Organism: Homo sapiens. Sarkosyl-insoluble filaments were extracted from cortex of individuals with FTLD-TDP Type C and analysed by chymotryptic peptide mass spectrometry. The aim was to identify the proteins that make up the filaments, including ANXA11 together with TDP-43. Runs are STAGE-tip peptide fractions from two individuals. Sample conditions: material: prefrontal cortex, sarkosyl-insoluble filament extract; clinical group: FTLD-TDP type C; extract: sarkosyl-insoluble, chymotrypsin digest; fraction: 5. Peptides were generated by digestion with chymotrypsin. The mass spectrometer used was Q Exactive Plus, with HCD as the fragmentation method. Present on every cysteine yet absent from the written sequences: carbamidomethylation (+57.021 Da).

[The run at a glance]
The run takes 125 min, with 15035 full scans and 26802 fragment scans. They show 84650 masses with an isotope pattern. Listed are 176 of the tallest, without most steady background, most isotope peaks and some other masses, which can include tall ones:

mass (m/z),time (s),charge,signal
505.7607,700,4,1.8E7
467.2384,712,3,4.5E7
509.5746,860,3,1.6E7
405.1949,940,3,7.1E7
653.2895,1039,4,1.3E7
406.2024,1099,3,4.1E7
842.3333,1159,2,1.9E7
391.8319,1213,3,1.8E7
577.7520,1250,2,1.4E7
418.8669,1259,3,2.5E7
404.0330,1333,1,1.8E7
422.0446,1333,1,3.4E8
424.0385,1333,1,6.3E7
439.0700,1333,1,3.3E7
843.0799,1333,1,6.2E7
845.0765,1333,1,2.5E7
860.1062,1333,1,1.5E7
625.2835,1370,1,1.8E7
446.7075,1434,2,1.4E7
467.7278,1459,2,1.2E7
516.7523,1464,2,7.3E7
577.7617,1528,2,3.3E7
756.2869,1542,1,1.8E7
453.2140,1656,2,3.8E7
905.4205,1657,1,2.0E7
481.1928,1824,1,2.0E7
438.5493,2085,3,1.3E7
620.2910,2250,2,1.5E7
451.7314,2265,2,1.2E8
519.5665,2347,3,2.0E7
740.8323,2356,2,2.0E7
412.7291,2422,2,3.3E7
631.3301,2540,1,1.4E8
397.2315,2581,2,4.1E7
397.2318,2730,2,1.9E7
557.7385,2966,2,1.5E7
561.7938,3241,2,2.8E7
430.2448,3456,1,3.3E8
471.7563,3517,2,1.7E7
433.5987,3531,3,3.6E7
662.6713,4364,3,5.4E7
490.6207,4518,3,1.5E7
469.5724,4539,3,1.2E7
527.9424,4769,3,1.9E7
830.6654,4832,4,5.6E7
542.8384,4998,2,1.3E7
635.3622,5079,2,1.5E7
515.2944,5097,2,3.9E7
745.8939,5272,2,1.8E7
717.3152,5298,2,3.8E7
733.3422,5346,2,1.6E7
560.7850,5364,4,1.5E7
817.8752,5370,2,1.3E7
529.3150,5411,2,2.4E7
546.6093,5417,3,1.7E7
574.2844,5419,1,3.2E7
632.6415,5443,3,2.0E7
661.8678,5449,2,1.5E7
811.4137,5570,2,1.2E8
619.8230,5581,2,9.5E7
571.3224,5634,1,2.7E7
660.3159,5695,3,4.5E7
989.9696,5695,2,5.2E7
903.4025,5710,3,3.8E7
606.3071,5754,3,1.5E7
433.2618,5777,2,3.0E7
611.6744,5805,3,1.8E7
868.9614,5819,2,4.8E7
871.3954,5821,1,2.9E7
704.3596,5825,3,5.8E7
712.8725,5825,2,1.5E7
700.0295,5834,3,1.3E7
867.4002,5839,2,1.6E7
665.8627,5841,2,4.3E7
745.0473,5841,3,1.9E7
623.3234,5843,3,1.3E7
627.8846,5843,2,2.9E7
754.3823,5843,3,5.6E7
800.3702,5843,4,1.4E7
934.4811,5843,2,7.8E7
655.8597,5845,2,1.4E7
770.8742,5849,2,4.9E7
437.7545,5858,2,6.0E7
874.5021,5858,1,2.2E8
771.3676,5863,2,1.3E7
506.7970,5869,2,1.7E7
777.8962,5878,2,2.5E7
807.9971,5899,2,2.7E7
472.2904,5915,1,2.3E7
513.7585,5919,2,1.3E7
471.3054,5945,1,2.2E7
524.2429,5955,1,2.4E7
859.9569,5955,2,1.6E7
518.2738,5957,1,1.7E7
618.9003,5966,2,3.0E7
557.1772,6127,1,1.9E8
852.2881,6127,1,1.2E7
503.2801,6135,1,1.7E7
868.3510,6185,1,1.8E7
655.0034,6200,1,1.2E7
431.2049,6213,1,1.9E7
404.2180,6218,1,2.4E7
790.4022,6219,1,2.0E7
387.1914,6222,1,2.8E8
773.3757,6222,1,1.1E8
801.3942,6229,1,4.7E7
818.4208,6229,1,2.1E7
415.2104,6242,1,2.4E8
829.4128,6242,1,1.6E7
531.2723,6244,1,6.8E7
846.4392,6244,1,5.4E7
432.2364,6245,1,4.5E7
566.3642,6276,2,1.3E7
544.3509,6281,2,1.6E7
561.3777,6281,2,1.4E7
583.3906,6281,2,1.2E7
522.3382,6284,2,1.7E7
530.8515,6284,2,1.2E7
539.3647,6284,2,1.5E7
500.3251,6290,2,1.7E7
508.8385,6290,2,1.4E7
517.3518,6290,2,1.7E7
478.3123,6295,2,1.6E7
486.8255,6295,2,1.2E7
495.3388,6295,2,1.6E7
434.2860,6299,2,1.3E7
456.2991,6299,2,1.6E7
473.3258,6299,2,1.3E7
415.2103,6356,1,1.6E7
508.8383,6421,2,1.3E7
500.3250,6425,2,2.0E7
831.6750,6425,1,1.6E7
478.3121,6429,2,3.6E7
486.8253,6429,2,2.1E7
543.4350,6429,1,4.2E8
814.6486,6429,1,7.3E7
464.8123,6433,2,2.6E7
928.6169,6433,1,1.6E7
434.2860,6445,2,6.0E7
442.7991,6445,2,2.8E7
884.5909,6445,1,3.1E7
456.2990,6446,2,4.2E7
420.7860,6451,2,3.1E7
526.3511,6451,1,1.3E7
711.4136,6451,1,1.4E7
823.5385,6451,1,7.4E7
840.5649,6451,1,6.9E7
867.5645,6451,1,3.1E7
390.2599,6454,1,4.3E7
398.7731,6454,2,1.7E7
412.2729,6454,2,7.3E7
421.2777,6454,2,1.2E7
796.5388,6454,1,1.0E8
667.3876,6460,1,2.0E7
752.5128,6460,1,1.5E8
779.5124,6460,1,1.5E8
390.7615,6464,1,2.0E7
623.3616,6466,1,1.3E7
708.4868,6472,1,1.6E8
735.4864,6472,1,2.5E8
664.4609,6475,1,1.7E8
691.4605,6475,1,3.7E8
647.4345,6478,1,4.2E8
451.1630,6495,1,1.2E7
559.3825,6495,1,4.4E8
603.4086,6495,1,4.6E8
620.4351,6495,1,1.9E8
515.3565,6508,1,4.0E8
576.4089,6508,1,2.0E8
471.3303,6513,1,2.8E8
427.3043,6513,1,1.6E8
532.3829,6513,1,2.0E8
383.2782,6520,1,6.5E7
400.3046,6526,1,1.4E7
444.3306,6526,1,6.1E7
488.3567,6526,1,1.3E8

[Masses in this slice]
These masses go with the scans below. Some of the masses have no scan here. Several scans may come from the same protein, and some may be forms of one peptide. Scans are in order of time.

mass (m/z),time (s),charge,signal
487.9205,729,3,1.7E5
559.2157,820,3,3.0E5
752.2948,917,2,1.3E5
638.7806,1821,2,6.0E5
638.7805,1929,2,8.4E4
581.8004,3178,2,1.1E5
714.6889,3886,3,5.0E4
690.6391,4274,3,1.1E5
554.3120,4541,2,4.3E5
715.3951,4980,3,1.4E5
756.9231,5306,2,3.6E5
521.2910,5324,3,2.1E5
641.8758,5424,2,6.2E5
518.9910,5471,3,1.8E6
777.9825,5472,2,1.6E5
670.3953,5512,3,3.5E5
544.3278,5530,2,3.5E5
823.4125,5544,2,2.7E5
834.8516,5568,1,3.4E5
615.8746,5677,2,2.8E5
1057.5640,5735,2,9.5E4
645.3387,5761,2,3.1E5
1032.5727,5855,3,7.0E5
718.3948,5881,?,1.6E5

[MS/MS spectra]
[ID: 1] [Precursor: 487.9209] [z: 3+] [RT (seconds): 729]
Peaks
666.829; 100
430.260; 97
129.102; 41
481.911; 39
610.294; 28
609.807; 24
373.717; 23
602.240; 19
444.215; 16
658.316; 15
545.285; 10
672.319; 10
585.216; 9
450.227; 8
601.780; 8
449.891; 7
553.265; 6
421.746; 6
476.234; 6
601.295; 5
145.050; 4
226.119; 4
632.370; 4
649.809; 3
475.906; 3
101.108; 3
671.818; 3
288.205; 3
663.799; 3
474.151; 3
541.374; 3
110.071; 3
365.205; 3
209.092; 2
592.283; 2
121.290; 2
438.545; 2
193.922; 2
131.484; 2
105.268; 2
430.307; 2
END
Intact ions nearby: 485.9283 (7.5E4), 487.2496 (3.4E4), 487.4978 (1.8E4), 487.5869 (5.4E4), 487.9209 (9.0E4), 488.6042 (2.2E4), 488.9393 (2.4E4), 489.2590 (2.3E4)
Assignments:
- y2, 288.205
- y5, 632.370
- y7++, 430.260
- y9++, 545.285
- y10++, 609.807
- y11++, 666.829
- b5, 602.240
- y7-NH3++, 421.746
- y10-NH3++, 601.295
- y11-NH3++, 658.316
- b2-NH3, 226.119
- b5-NH3, 585.216
- a1, 101.108
- precursor-NH3+++, 481.911
Peptide: KNEDDARKSERL via the M+1 peak
Probability correct: 0.99
Source protein: RNA-binding protein 12 (RBM12, Q9NTZ6)

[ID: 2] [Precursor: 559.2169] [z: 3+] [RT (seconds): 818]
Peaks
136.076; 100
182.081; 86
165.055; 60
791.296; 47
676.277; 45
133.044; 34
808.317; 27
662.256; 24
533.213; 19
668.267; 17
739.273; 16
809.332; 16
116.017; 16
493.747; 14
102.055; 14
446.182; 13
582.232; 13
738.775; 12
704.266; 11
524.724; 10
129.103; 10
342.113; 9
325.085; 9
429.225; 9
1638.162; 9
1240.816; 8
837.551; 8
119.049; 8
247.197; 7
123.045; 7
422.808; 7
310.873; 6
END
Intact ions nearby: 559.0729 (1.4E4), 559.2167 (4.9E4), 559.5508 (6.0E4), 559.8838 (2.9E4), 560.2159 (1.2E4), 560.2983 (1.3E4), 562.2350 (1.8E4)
Assignments:
- y1, 182.081
- y2, 342.113
- b3, 446.182
- b4, 533.213
- b5, 662.256
- b6, 791.296
- b8++, 524.724
- b9++, 582.232
- b13-H2O++, 738.775
- b13-NH3++, 739.273
- immonium E, 102.055
- immonium C(cam), 133.044
- immonium Y, 136.076
Peptide: RCESEEKEDGGGCY
Probability correct: 0.99
Source protein: Glycogen debranching enzyme (AGL, P35573)

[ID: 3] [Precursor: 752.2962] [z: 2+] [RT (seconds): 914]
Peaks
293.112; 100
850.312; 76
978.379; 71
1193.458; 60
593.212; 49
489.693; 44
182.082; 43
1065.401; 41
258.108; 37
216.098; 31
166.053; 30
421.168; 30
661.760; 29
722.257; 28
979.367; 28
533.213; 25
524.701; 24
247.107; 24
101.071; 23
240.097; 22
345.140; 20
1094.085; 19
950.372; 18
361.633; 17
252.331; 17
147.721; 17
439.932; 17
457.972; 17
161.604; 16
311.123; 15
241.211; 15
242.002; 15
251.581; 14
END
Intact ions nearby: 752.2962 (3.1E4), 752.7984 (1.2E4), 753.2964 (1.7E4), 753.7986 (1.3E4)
Assignments:
- y1, 182.082
- y2, 311.123
- b4, 593.212
- b5, 722.257
- b5++, 361.633
- b6, 850.312
- b7, 978.379
- b7++, 489.693
- b8, 1065.401
- b8++, 533.213
- b9, 1193.458
- b10++, 661.760
- y2-H2O, 293.112
- y3-H2O, 421.168
- b8-NH3++, 524.701
- internal QS, 216.098
- internal EQ-H2O, 240.097
- internal EQ, 258.108
- internal SQE, 345.140
- immonium Q, 101.071
Peptide: RCEM[+15.9949]EQQSQEY
Probability correct: 0.99
Source protein: Keratin, type I cytoskeletal 16 (KRT16, P08779) (or a close relative), a common contaminant

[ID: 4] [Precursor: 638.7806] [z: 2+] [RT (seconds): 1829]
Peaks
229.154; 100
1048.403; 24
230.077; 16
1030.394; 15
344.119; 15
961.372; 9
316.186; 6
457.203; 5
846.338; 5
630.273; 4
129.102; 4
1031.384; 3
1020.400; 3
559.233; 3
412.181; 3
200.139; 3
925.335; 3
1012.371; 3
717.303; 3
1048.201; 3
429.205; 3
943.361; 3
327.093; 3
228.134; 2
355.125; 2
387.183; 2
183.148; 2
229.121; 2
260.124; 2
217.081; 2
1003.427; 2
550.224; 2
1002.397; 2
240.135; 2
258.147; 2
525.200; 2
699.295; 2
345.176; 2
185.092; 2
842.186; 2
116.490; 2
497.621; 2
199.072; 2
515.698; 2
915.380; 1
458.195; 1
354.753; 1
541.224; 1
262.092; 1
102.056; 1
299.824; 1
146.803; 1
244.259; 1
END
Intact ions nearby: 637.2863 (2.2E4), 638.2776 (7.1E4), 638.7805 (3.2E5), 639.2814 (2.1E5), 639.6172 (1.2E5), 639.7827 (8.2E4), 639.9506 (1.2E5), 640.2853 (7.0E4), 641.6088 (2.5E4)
Assignments:
- y2, 229.154
- y3, 316.186
- b2, 258.147
- b3, 387.183
- b5, 559.233
- b6, 630.273
- b7, 717.303
- b8, 846.338
- b9, 961.372
- b10, 1048.403
- b2-H2O, 240.135
- b5-H2O, 541.224
- b7-H2O, 699.295
- b9-H2O, 943.361
- b10-H2O, 1030.394
- b10-NH3, 1031.384
- b10-H2O++, 515.698
- internal SP, 185.092
- internal SE-H2O, 199.072
- internal SE, 217.081
- immonium E, 102.056
Peptide: KEEGDASEDSPL
Probability correct: 0.99
Source protein: Ermin (ERMN, Q8TAM6)

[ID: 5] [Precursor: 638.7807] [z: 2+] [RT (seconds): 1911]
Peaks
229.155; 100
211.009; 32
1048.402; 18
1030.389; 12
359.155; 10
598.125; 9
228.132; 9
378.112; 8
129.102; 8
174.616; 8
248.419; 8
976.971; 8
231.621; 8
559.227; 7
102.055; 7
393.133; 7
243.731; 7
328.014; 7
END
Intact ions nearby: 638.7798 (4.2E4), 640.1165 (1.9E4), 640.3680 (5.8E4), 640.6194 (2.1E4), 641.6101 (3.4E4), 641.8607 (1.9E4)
The same precursor as scan 4. Recurring here: scan 4's b5, b10 and y2.
Assignments:
- y2, 229.155
- b5, 559.227
- b7++, 359.155
- b10, 1048.402
- b10-H2O, 1030.389
- immonium E, 102.055
Peptide: KEEGDASEDSPL
Probability correct: 0.90
Source protein: Ermin (ERMN, Q8TAM6)

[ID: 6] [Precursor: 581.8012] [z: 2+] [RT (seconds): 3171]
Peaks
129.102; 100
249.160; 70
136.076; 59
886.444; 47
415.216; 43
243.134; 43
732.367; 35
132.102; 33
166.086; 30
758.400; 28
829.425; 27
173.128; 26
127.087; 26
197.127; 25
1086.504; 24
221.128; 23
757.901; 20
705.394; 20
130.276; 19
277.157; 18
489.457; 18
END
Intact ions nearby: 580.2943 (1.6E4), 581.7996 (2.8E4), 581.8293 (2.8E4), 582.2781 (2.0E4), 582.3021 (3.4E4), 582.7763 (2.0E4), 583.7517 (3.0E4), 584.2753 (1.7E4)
Assignments: -
Peptide: no confident match

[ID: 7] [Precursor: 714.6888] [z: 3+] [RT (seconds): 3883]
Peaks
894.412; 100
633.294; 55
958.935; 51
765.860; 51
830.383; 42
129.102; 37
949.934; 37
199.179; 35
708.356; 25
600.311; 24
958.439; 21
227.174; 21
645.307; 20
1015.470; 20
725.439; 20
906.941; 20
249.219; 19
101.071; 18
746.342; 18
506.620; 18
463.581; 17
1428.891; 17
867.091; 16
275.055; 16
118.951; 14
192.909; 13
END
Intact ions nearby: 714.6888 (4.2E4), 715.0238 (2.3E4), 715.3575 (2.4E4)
Assignments:
- y10++, 600.311
- y12++, 708.356
- y13++, 765.860
- y14++, 830.383
- y15++, 894.412
- y16++, 958.439
- b2, 227.174
- y16-NH3++, 949.934
- a2, 199.179
- immonium Q, 101.071
Peptide: ILQQEDTDRPSISSNRPW
Probability correct: 0.90
Source protein: Poly(A) RNA polymerase, mitochondrial (MTPAP, Q9NVV4)

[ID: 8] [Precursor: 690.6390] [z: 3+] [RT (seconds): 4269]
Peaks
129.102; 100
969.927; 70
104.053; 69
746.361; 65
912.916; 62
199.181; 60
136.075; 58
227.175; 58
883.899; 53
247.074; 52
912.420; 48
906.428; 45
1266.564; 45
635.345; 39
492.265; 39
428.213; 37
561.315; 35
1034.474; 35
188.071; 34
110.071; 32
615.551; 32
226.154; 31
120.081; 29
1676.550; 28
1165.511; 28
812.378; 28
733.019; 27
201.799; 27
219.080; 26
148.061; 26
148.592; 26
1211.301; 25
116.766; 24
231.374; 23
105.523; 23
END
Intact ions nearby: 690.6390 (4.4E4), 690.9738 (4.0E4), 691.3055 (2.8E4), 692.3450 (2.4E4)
Assignments:
- y4, 561.315
- y7, 906.428
- y8, 1034.474
- y9, 1165.511
- y10, 1266.564
- y12++, 746.361
- y15++, 883.899
- y16++, 912.420
- y17++, 969.927
- b2, 247.074
- a2, 219.080
- immonium M, 104.053
- y16++ 13C, 912.916
Peptide: MDGSGMPKTMQSEETRVW
Probability correct: 0.99
Source protein: Calcium/calmodulin-dependent protein kinase type II subunit delta (CAMK2D, Q13557)

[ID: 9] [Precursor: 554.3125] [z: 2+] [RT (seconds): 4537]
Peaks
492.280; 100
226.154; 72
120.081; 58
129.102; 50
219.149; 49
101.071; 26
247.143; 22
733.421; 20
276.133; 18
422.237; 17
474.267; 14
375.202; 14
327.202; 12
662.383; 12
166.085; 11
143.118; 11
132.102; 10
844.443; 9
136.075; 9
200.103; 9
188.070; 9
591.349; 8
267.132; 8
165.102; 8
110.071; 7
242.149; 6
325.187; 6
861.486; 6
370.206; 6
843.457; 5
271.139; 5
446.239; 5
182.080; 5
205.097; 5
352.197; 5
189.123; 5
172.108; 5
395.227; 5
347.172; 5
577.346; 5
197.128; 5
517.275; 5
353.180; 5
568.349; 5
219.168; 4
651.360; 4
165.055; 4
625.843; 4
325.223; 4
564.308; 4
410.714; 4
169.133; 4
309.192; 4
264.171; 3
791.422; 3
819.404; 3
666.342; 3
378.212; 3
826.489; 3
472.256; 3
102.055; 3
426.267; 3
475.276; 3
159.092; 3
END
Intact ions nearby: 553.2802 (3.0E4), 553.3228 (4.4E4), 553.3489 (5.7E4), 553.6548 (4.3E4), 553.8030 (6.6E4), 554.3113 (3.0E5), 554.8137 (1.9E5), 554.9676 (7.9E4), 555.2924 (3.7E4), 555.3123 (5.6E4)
Assignments:
- y1, 166.085
- y2, 267.132
- y3, 395.227
- y4, 492.280
- y5, 591.349
- y6, 662.383
- y7, 733.421
- y8, 861.486
- b2, 247.143
- b3, 375.202
- b4, 446.239
- b5, 517.275
- y4-H2O, 474.267
- y8-H2O++, 422.237
- a2, 219.149
- internal VP-CO, 169.133
- internal QA-CO, 172.108
- internal VP, 197.128
- internal QA, 200.103
- internal PK, 226.154
- internal AAV, 242.149
- internal QAA, 271.139
- internal FQ, 276.133
- internal PKT-H2O, 309.192
- internal VPK, 325.223
- internal PKT, 327.202
- internal FQA, 347.172
- internal QAAV, 370.206
- internal VPKT, 426.267
- immonium Q, 101.071
- immonium F, 120.081
Peptide: VFQAAVPKTF
Probability correct: 0.99
Source protein: AP-1 complex subunit gamma-1 (AP1G1, O43747)

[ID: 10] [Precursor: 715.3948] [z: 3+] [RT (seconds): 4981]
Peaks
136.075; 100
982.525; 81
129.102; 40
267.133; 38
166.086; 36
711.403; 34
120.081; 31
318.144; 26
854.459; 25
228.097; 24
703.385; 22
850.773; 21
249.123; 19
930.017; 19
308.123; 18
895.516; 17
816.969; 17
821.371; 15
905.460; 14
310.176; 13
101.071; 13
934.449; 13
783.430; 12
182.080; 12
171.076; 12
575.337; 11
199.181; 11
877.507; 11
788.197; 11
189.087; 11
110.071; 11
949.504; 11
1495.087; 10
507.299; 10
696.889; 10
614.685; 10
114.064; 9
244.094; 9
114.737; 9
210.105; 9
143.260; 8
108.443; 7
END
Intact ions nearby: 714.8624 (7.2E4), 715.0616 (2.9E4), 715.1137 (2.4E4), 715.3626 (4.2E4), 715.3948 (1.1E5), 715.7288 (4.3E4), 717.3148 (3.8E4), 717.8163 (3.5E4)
Assignments:
- y1, 166.086
- y2, 267.133
- b7, 783.430
- b8, 854.459
- b9, 982.525
- b13++, 711.403
- b17++, 895.516
- y2-H2O, 249.123
- b18-H2O++, 930.017
- a2, 199.181
- immonium Q, 101.071
- immonium F, 120.081
Peptide: LLSRSPEAQPKTLPLTGSTF via the M+1 peak
Probability correct: 0.90
Source protein: Double-stranded RNA-specific adenosine deaminase (ADAR, P55265)

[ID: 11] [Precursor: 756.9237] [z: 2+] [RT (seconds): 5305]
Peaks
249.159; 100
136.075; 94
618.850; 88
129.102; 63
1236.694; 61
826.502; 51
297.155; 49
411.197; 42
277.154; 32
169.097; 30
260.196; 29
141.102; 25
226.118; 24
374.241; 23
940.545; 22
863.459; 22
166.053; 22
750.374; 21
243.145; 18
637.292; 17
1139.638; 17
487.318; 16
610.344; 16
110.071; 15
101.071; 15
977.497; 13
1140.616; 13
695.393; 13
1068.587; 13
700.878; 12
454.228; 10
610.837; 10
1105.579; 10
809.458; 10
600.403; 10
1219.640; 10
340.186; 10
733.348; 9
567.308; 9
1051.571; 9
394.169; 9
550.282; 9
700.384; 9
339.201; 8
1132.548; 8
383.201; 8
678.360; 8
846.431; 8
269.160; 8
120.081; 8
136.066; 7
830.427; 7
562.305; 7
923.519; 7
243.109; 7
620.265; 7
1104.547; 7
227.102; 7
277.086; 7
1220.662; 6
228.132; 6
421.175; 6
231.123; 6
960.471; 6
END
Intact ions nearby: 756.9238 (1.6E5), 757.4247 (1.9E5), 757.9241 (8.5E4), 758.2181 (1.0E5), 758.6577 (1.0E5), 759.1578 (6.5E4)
Assignments:
- y2, 260.196
- y3, 374.241
- y4, 487.318
- y5, 600.403
- y7, 826.502
- y8, 940.545
- y10, 1139.638
- y11, 1236.694
- y11++, 618.850
- y12++, 700.384
- b2, 277.154
- y8-NH3, 923.519
- y9-NH3, 1051.571
- a2, 249.159
- internal PA-CO, 141.102
- internal PA, 169.097
- internal PE, 227.102
- internal LN, 228.132
- internal QN, 243.109
- internal NK, 243.145
- internal PAQ, 297.155
- internal PEL, 340.186
- internal PAQN, 411.197
- internal NPEL, 454.228
- internal PAQNPE, 637.292
- immonium Q, 101.071
- immonium Y, 136.075
Peptide: IYPAQNPELLNKL
Probability correct: 0.99
Source protein: NAD(P) transhydrogenase, mitochondrial (NNT, Q13423)

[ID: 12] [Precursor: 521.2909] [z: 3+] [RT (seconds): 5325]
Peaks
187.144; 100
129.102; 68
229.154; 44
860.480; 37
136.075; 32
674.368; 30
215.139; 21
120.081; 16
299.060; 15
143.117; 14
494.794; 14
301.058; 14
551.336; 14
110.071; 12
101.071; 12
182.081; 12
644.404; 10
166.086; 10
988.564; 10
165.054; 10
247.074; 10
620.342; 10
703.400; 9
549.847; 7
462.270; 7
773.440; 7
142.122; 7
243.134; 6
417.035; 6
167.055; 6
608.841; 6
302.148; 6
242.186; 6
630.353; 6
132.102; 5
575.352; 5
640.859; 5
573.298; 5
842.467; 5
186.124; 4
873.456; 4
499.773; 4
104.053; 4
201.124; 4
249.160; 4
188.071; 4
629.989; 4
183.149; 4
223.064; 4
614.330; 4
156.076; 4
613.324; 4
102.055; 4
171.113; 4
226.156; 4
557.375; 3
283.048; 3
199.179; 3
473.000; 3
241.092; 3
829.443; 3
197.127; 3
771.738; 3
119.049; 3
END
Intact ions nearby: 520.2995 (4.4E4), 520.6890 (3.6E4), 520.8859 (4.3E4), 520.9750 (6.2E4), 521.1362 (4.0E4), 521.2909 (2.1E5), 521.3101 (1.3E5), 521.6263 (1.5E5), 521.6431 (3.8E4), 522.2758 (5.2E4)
Assignments:
- y1, 132.102
- y5, 557.375
- y6, 644.404
- y7, 773.440
- y8, 860.480
- y9, 988.564
- y9++, 494.794
- y10++, 551.336
- y11++, 608.841
- y12++, 674.368
- b2, 215.139
- y8-H2O, 842.467
- b2-H2O, 197.127
- a2, 187.144
- immonium E, 102.055
- immonium M, 104.053
Peptide: TIMDIKSESGLRVL
Probability correct: 0.99
Source protein: AP-1 complex subunit gamma-1 (AP1G1, O43747)

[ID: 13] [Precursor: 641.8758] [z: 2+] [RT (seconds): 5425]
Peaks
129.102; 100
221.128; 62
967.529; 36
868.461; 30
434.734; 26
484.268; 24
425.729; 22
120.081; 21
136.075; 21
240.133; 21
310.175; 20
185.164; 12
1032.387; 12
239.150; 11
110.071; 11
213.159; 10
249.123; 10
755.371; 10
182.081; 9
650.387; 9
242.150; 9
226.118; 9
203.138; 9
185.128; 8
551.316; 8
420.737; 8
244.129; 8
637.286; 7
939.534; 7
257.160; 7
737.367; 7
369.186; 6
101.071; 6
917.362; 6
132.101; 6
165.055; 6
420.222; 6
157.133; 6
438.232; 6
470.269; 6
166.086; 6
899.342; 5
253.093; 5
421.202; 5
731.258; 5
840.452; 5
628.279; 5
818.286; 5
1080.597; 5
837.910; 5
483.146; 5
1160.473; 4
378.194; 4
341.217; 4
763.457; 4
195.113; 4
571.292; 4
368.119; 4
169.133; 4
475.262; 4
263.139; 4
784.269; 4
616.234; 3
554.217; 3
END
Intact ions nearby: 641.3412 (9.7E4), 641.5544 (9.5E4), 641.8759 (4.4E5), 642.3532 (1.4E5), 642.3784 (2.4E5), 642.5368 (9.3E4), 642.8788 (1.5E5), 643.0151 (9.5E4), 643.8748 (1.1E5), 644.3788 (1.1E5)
Assignments:
- y1, 132.101
- y2, 203.138
- b5, 571.292
- b7, 755.371
- b7++, 378.194
- b8, 868.461
- b8++, 434.734
- b9, 967.529
- y2-H2O, 185.128
- b7-H2O, 737.367
- b7-H2O++, 369.186
- b8-H2O++, 425.729
- b9-H2O++, 475.262
- a1, 101.071
- a9, 939.534
Peptide: QRQASPSIVIAL
Probability correct: 0.98
Source protein: Ras-related protein Rab-5B (RAB5B, P61020)

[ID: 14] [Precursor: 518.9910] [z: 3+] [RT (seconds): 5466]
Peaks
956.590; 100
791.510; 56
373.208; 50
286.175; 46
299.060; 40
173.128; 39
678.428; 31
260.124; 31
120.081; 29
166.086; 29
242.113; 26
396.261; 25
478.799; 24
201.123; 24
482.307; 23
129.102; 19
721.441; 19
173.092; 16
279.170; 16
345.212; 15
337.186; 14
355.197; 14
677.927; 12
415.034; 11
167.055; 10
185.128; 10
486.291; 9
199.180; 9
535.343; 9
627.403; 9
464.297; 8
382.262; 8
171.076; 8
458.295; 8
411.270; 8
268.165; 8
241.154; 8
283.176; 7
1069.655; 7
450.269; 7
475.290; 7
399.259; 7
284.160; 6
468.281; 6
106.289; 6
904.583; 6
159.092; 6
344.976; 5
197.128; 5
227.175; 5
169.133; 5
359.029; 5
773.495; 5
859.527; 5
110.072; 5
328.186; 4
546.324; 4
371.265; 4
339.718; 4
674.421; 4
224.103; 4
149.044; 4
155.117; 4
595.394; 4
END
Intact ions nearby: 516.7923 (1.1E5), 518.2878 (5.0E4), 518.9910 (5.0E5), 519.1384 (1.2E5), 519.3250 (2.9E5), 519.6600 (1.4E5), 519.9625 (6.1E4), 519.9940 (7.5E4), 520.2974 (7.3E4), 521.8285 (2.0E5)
Assignments:
- y1, 166.086
- y2, 279.170
- y4, 475.290
- y5, 546.324
- y6, 674.421
- y9, 956.590
- y9++, 478.799
- y10++, 535.343
- y12++, 627.403
- y13++, 677.927
- y14++, 721.441
- b2, 201.123
- b4, 373.208
- b5, 486.291
- b3-H2O, 284.160
- b4-H2O, 355.197
- b5-H2O, 468.281
- a2, 173.128
- a4, 345.212
- a5, 458.295
- internal PV-CO, 169.133
- internal TA, 173.092
- internal AL, 185.128
- internal PV, 197.128
- internal LI-CO, 199.180
- internal LI, 227.175
- internal STA-H2O, 242.113
- internal STA, 260.124
- internal IPG, 268.165
- internal PGK, 283.176
- internal TAL, 286.175
- internal IPGK, 396.261
- internal TALI, 399.259
- internal PGKK, 411.270
- internal PGKKA, 482.307
- immonium F, 120.081
Peptide: ISTALIPGKKAPVLF
Probability correct: 0.99
Source protein: NAD(P) transhydrogenase, mitochondrial (NNT, Q13423)

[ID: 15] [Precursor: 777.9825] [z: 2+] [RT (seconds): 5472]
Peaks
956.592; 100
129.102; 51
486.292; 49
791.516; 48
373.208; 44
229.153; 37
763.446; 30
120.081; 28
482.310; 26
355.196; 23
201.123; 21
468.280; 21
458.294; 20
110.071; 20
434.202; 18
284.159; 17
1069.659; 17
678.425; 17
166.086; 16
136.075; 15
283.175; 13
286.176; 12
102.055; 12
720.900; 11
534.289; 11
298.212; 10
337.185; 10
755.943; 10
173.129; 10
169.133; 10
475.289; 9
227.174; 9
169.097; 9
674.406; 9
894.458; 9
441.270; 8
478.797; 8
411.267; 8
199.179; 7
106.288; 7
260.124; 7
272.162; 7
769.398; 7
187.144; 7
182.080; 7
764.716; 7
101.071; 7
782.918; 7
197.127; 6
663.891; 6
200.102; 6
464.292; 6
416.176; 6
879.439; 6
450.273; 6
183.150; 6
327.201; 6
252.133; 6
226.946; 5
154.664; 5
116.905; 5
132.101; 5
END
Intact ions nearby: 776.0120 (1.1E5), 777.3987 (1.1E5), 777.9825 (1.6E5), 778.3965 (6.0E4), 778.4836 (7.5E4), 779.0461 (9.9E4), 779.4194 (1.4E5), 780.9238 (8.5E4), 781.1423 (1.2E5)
Same neutral mass as scan 14, in a different charge state and at about the same time. The peaks in common include that scan's b2, b4, b5, y1, y4, y9 and y9++.
Assignments:
- y1, 166.086
- y4, 475.289
- y9, 956.592
- y9++, 478.797
- y10, 1069.659
- b2, 201.123
- b4, 373.208
- b5, 486.292
- b9++, 441.270
- b3-H2O, 284.159
- b4-H2O, 355.196
- b5-H2O, 468.280
- b7-H2O, 678.425
- a2, 173.129
- a5, 458.294
- internal AP, 169.097
- internal PV-CO, 169.133
- internal PV, 197.127
- internal LI-CO, 199.179
- internal LI, 227.174
- internal STA, 260.124
- internal PGK, 283.175
- internal TAL, 286.176
- internal ALI, 298.212
- internal PGKKA, 482.310
- immonium F, 120.081
Peptide: ISTALIPGKKAPVLF
Probability correct: 0.99
Source protein: NAD(P) transhydrogenase, mitochondrial (NNT, Q13423)

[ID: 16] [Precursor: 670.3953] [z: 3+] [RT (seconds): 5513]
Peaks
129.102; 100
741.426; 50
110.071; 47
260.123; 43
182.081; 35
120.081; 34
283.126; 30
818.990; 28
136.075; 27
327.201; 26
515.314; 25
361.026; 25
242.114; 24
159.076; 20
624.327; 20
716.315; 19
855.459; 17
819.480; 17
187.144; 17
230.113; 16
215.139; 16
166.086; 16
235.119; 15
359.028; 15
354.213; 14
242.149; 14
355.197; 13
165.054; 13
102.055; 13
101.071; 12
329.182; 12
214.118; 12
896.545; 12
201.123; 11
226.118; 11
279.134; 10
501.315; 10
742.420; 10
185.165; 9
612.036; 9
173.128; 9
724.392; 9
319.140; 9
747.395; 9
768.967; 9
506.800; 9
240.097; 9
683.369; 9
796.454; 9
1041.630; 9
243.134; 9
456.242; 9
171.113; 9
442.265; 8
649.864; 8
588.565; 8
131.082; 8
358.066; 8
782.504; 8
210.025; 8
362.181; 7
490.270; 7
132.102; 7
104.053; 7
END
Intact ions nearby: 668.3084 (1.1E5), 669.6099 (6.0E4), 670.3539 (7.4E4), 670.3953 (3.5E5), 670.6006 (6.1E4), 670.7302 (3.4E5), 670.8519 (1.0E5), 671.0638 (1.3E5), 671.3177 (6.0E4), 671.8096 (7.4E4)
Assignments:
- y1, 132.102
- y6, 741.426
- y14++, 818.990
- b2, 159.076
- b3, 260.123
- b10, 1041.630
- y2-H2O, 242.149
- y2-NH3, 243.134
- y6-NH3, 724.392
- b3-H2O, 242.114
- b4-H2O, 355.197
- b5-H2O, 456.242
- b7-H2O, 683.369
- b8-H2O, 796.454
- a2, 131.082
- internal VLN, 327.201
- internal TQV, 329.182
- internal PQK, 354.213
- internal ITQV, 442.265
- immonium Q, 101.071
Peptide: TGTITQVIKVLNPQKQQL
Probability correct: 0.90
Source protein: AP-1 complex subunit gamma-1 (AP1G1, O43747)

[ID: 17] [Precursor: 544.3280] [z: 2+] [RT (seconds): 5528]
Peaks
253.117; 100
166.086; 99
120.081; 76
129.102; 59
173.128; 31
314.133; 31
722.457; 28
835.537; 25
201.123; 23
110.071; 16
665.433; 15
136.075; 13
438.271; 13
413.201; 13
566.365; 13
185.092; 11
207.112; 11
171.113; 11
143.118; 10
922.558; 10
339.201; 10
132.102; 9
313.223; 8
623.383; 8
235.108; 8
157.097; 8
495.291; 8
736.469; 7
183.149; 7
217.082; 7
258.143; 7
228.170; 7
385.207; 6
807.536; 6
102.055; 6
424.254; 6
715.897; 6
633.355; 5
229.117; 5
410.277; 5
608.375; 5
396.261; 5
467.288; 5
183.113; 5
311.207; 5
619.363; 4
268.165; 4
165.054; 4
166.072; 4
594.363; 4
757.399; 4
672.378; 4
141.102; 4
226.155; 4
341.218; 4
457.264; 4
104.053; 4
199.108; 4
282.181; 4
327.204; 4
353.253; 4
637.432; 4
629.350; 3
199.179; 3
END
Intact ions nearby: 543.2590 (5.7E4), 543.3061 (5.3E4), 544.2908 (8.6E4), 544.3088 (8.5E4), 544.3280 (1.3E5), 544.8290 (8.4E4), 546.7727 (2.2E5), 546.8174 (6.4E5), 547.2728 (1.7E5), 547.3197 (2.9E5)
Assignments:
- y1, 166.086
- y2, 253.117
- b2, 228.170
- b6, 566.365
- b7, 665.433
- b8, 722.457
- b9, 835.537
- y2-H2O, 235.108
- b3-NH3, 268.165
- internal VG-CO, 129.102
- internal AV-CO, 143.118
- internal VG, 157.097
- internal AV, 171.113
- internal IS-CO, 173.128
- internal IS-H2O, 183.113
- internal IS, 201.123
- internal GIS, 258.143
- internal PIA, 282.181
- internal GPIA, 339.201
- internal IAVG, 341.218
- internal KGPI, 396.261
- internal PIAVG, 438.271
- immonium F, 120.081
Peptide: VKGPIAVGISF
Probability correct: 0.95
Source protein: Mitochondrial coenzyme A transporter SLC25A42 (SLC25A42, Q86VD7)

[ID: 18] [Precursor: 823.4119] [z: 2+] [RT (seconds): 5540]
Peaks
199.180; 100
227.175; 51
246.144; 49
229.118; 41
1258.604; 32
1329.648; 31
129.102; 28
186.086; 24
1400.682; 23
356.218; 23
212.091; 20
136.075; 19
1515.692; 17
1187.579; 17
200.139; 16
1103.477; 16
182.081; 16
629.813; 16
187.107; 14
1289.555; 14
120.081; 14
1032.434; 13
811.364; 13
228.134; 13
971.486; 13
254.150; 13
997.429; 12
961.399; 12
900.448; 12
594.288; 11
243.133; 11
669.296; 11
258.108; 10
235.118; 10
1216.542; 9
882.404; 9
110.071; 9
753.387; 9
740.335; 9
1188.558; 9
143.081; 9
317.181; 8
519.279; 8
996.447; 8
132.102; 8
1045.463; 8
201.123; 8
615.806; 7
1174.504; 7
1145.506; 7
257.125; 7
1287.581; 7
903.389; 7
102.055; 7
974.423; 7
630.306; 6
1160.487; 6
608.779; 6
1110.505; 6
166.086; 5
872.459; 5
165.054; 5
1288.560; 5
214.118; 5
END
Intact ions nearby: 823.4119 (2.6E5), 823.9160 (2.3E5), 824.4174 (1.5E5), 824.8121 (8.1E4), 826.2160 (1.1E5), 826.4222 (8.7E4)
Assignments:
- y1, 132.102
- y2, 246.144
- y3, 317.181
- b2, 227.175
- b3, 356.218
- b4, 519.279
- b6, 753.387
- b7, 900.448
- b8, 971.486
- b10, 1187.579
- b10++, 594.288
- b11, 1258.604
- b11++, 629.813
- b12, 1329.648
- b13, 1400.682
- y2-H2O, 228.134
- y2-NH3, 229.118
- y11-NH3, 1110.505
- y14-NH3, 1515.692
- a2, 199.180
- a7, 872.459
- internal AA, 143.081
- internal AN, 186.086
- internal AAA, 214.118
- internal PH, 235.118
- internal IE, 243.133
- internal AAN, 257.125
- internal DAA, 258.108
- internal PHFATD, 669.296
- immonium E, 102.055
- immonium H, 110.071
- immonium F, 120.081
- immonium Y, 136.075
Peptide: IIEYPHFATDAAANL
Probability correct: 0.99
Source protein: NAD(P) transhydrogenase, mitochondrial (NNT, Q13423)

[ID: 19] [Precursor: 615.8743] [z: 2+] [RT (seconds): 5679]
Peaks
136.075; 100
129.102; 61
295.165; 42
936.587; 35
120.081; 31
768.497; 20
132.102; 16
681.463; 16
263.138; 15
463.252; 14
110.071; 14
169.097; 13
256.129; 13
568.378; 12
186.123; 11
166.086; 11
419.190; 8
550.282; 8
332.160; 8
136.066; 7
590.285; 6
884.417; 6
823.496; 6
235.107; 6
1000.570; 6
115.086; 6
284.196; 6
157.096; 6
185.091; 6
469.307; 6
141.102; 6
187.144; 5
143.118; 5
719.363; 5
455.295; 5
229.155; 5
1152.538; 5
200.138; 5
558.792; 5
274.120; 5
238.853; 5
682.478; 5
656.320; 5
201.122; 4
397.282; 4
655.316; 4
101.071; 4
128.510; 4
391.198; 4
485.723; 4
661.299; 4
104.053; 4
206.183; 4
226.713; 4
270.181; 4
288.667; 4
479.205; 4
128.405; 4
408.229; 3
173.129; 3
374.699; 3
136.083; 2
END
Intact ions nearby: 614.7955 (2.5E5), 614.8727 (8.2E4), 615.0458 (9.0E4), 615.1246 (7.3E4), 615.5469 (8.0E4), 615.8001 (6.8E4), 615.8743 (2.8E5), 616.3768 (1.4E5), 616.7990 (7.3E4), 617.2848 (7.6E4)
Assignments:
- y1, 132.102
- y2, 295.165
- y4, 463.252
- y5, 550.282
- b2, 157.096
- b5, 455.295
- b6, 568.378
- b7, 681.463
- b8, 768.497
- b10, 936.587
- a2, 129.102
- internal PA-CO, 141.102
- internal PA, 169.097
- internal IS-CO, 173.129
- internal SP, 185.091
- internal GK, 186.123
- internal IS, 201.122
- internal AY, 235.107
- internal SPA, 256.129
- internal LGL, 284.196
- internal PAY, 332.160
- internal LGLI, 397.282
- internal SPAY, 419.190
- immonium Y, 136.075
Peptide: VGKLGLISPAYL
Probability correct: 0.99
Source protein: Derlin-1 (DERL1, Q9BUN8)

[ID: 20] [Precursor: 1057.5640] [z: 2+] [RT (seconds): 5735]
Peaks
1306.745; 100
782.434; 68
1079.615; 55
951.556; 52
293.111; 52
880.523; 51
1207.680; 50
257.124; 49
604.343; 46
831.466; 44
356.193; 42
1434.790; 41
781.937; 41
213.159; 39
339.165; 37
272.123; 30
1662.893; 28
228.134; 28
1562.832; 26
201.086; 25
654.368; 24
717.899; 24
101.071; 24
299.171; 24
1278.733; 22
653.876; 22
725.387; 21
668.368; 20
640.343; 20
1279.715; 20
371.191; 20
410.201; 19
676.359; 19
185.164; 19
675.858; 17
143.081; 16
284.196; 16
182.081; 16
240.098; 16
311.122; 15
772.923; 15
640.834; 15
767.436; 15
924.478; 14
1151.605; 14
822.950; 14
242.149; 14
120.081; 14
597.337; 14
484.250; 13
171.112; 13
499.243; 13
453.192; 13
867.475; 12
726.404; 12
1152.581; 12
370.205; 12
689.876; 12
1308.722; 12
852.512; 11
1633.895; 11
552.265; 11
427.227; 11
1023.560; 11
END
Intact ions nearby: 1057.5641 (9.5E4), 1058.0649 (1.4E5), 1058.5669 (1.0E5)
Assignments:
- y1, 182.081
- y2, 311.122
- y4, 453.192
- y5, 552.265
- b2, 213.159
- b3, 284.196
- b7, 767.436
- b8, 880.523
- b9, 951.556
- b10, 1079.615
- b11, 1207.680
- b11++, 604.343
- b12, 1306.745
- b12++, 653.876
- b13, 1434.790
- b13++, 717.899
- b14++, 781.937
- b15++, 831.466
- y2-H2O, 293.111
- b14-H2O++, 772.923
- b15-NH3++, 822.950
- a2, 185.164
- internal AA, 143.081
- internal VA, 171.112
- internal AE, 201.086
- internal QV, 228.134
- internal VAA, 242.149
- internal QQ, 257.124
- internal AAE, 272.123
- internal QVA, 299.171
- internal QQV, 356.193
- internal QVAA, 370.205
- internal VAAE, 371.191
- internal AQQV, 427.227
- internal PTRE, 484.250
- internal PTREL, 597.337
- internal PTRELA, 668.368
- immonium Q, 101.071
- b14++ 13C, 782.434
Peptide: VLAPTRELAQQVQQVAAEY
Probability correct: 0.99
Source protein: Probable ATP-dependent RNA helicase DDX5 (DDX5, P17844)

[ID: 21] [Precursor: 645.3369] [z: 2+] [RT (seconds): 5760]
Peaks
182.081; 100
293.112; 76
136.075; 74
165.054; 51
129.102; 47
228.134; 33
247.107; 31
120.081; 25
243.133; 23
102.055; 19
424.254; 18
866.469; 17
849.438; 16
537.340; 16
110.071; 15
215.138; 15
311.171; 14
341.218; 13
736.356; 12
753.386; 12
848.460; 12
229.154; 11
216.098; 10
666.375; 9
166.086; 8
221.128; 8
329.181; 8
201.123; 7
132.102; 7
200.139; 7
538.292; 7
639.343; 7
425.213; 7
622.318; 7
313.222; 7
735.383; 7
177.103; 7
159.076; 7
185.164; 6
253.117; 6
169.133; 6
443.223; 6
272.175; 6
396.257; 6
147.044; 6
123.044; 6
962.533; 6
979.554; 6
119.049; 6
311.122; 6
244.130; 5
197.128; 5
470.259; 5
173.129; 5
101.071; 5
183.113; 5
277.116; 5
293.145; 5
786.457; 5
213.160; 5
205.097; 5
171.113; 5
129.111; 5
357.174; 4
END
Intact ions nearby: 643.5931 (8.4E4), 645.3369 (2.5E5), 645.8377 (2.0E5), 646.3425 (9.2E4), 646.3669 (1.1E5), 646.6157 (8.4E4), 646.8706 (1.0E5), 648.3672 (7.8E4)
Assignments:
- y1, 182.081
- y2, 311.122
- b2, 228.134
- b3, 329.181
- b4, 443.223
- b6, 639.343
- b8, 753.386
- b9, 866.469
- b10, 979.554
- y2-H2O, 293.112
- b3-H2O, 311.171
- b4-H2O, 425.213
- b6-NH3, 622.318
- b8-NH3, 736.356
- b9-H2O, 848.460
- b9-NH3, 849.438
- b10-NH3, 962.533
- a2, 200.139
- internal PV-CO, 169.133
- internal GL, 171.113
- internal PV, 197.128
- internal LE-CO, 215.138
- internal NT, 216.098
- internal LE, 243.133
- internal GGLL, 341.218
- internal PVGGL, 424.254
- internal PVGGLL, 537.340
- immonium E, 102.055
- immonium Y, 136.075
Peptide: LNTNPVGGLLEY
Probability correct: 0.99
Source protein: Double-stranded RNA-specific adenosine deaminase (ADAR, P55265)

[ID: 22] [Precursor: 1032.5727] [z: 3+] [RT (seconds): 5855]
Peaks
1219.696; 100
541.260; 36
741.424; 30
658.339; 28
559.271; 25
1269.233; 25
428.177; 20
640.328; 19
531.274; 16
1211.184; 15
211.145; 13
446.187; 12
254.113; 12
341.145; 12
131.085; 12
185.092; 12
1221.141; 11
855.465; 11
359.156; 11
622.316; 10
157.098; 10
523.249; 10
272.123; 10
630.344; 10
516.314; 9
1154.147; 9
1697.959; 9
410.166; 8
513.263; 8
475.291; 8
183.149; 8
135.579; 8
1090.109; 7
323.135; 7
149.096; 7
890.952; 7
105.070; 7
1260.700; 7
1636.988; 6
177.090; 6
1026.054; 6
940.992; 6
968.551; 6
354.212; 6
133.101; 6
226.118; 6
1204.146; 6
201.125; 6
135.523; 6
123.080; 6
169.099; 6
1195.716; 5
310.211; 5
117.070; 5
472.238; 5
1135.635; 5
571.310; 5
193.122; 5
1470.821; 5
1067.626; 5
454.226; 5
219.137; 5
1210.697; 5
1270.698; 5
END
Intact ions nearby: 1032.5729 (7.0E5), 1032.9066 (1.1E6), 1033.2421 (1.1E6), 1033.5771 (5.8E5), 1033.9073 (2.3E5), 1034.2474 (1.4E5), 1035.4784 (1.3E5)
Assignments:
- y4, 516.314
- y6, 741.424
- y7, 855.465
- y8, 968.551
- y9, 1067.626
- y10, 1195.716
- y14, 1636.988
- y20++, 1135.635
- y22++, 1219.696
- y23++, 1269.233
- b2, 185.092
- b3, 272.123
- b4, 359.156
- b5, 446.187
- b6, 559.271
- b7, 658.339
- y22-H2O++, 1210.697
- y22-NH3++, 1211.184
- y23-NH3++, 1260.700
- b3-H2O, 254.113
- b4-H2O, 341.145
- b5-H2O, 428.177
- b6-H2O, 541.260
- b7-H2O, 640.328
- a2, 157.098
- a6, 531.274
- a7, 630.344
- internal PQ, 226.118
- internal IVP, 310.211
- internal PQK, 354.212
- internal PSSSI, 472.238
- internal PSSSIV, 571.310
Peptide: SPSSSIVPAFNTGTITQVIKVLNPQKQQL
Probability correct: 0.99
Source protein: AP-1 complex subunit gamma-1 (AP1G1, O43747)

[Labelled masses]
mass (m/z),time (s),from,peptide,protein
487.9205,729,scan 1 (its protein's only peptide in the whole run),KNEDDARKSERL via the M+1 peak,RBM12 (rests on one peptide)
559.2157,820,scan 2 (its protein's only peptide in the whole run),RCESEEKEDGGGCY,AGL (rests on one peptide)
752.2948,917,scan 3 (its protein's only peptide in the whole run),RCEM[+15.9949]EQQSQEY,"KRT16 (or a close relative), a contaminant (rests on one peptide)"
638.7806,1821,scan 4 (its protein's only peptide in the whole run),KEEGDASEDSPL,ERMN (rests on one peptide)
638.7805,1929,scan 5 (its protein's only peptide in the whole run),KEEGDASEDSPL,ERMN (rests on one peptide)
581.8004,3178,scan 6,unknown,-
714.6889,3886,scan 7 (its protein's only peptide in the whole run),ILQQEDTDRPSISSNRPW,MTPAP (rests on one peptide)
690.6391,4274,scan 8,MDGSGMPKTMQSEETRVW,CAMK2D
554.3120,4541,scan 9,VFQAAVPKTF,AP1G1
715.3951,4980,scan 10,LLSRSPEAQPKTLPLTGSTF via the M+1 peak,ADAR
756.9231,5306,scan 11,IYPAQNPELLNKL,NNT
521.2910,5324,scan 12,TIMDIKSESGLRVL,AP1G1
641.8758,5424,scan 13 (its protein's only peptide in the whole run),QRQASPSIVIAL,RAB5B (rests on one peptide)
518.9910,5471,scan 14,ISTALIPGKKAPVLF,NNT
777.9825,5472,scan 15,ISTALIPGKKAPVLF,NNT
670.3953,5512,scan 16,TGTITQVIKVLNPQKQQL,AP1G1
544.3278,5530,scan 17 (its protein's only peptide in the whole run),VKGPIAVGISF,SLC25A42 (rests on one peptide)
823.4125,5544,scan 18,IIEYPHFATDAAANL,NNT
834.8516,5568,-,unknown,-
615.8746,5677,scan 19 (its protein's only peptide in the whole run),VGKLGLISPAYL,DERL1 (rests on one peptide)
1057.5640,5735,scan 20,VLAPTRELAQQVQQVAAEY,DDX5
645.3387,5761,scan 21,LNTNPVGGLLEY,ADAR
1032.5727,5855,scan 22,SPSSSIVPAFNTGTITQVIKVLNPQKQQL,AP1G1
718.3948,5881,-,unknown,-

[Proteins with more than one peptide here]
- Scans 9, 12, 16 and 22: 4 peptides of AP-1 complex subunit gamma-1 (AP1G1, O43747). These scans cover residues 295-308, 749-758 and 764-792 of its 822 residues.
- Scans 10 and 21: 2 peptides of Double-stranded RNA-specific adenosine deaminase (ADAR, P55265). These scans cover residues 723-734 and 821-840 of its 1226 residues.
- Scans 11, 14, 15 and 18: 3 peptides of NAD(P) transhydrogenase, mitochondrial (NNT, Q13423). These scans cover residues 155-167, 315-329 and 723-737 of its 1086 residues.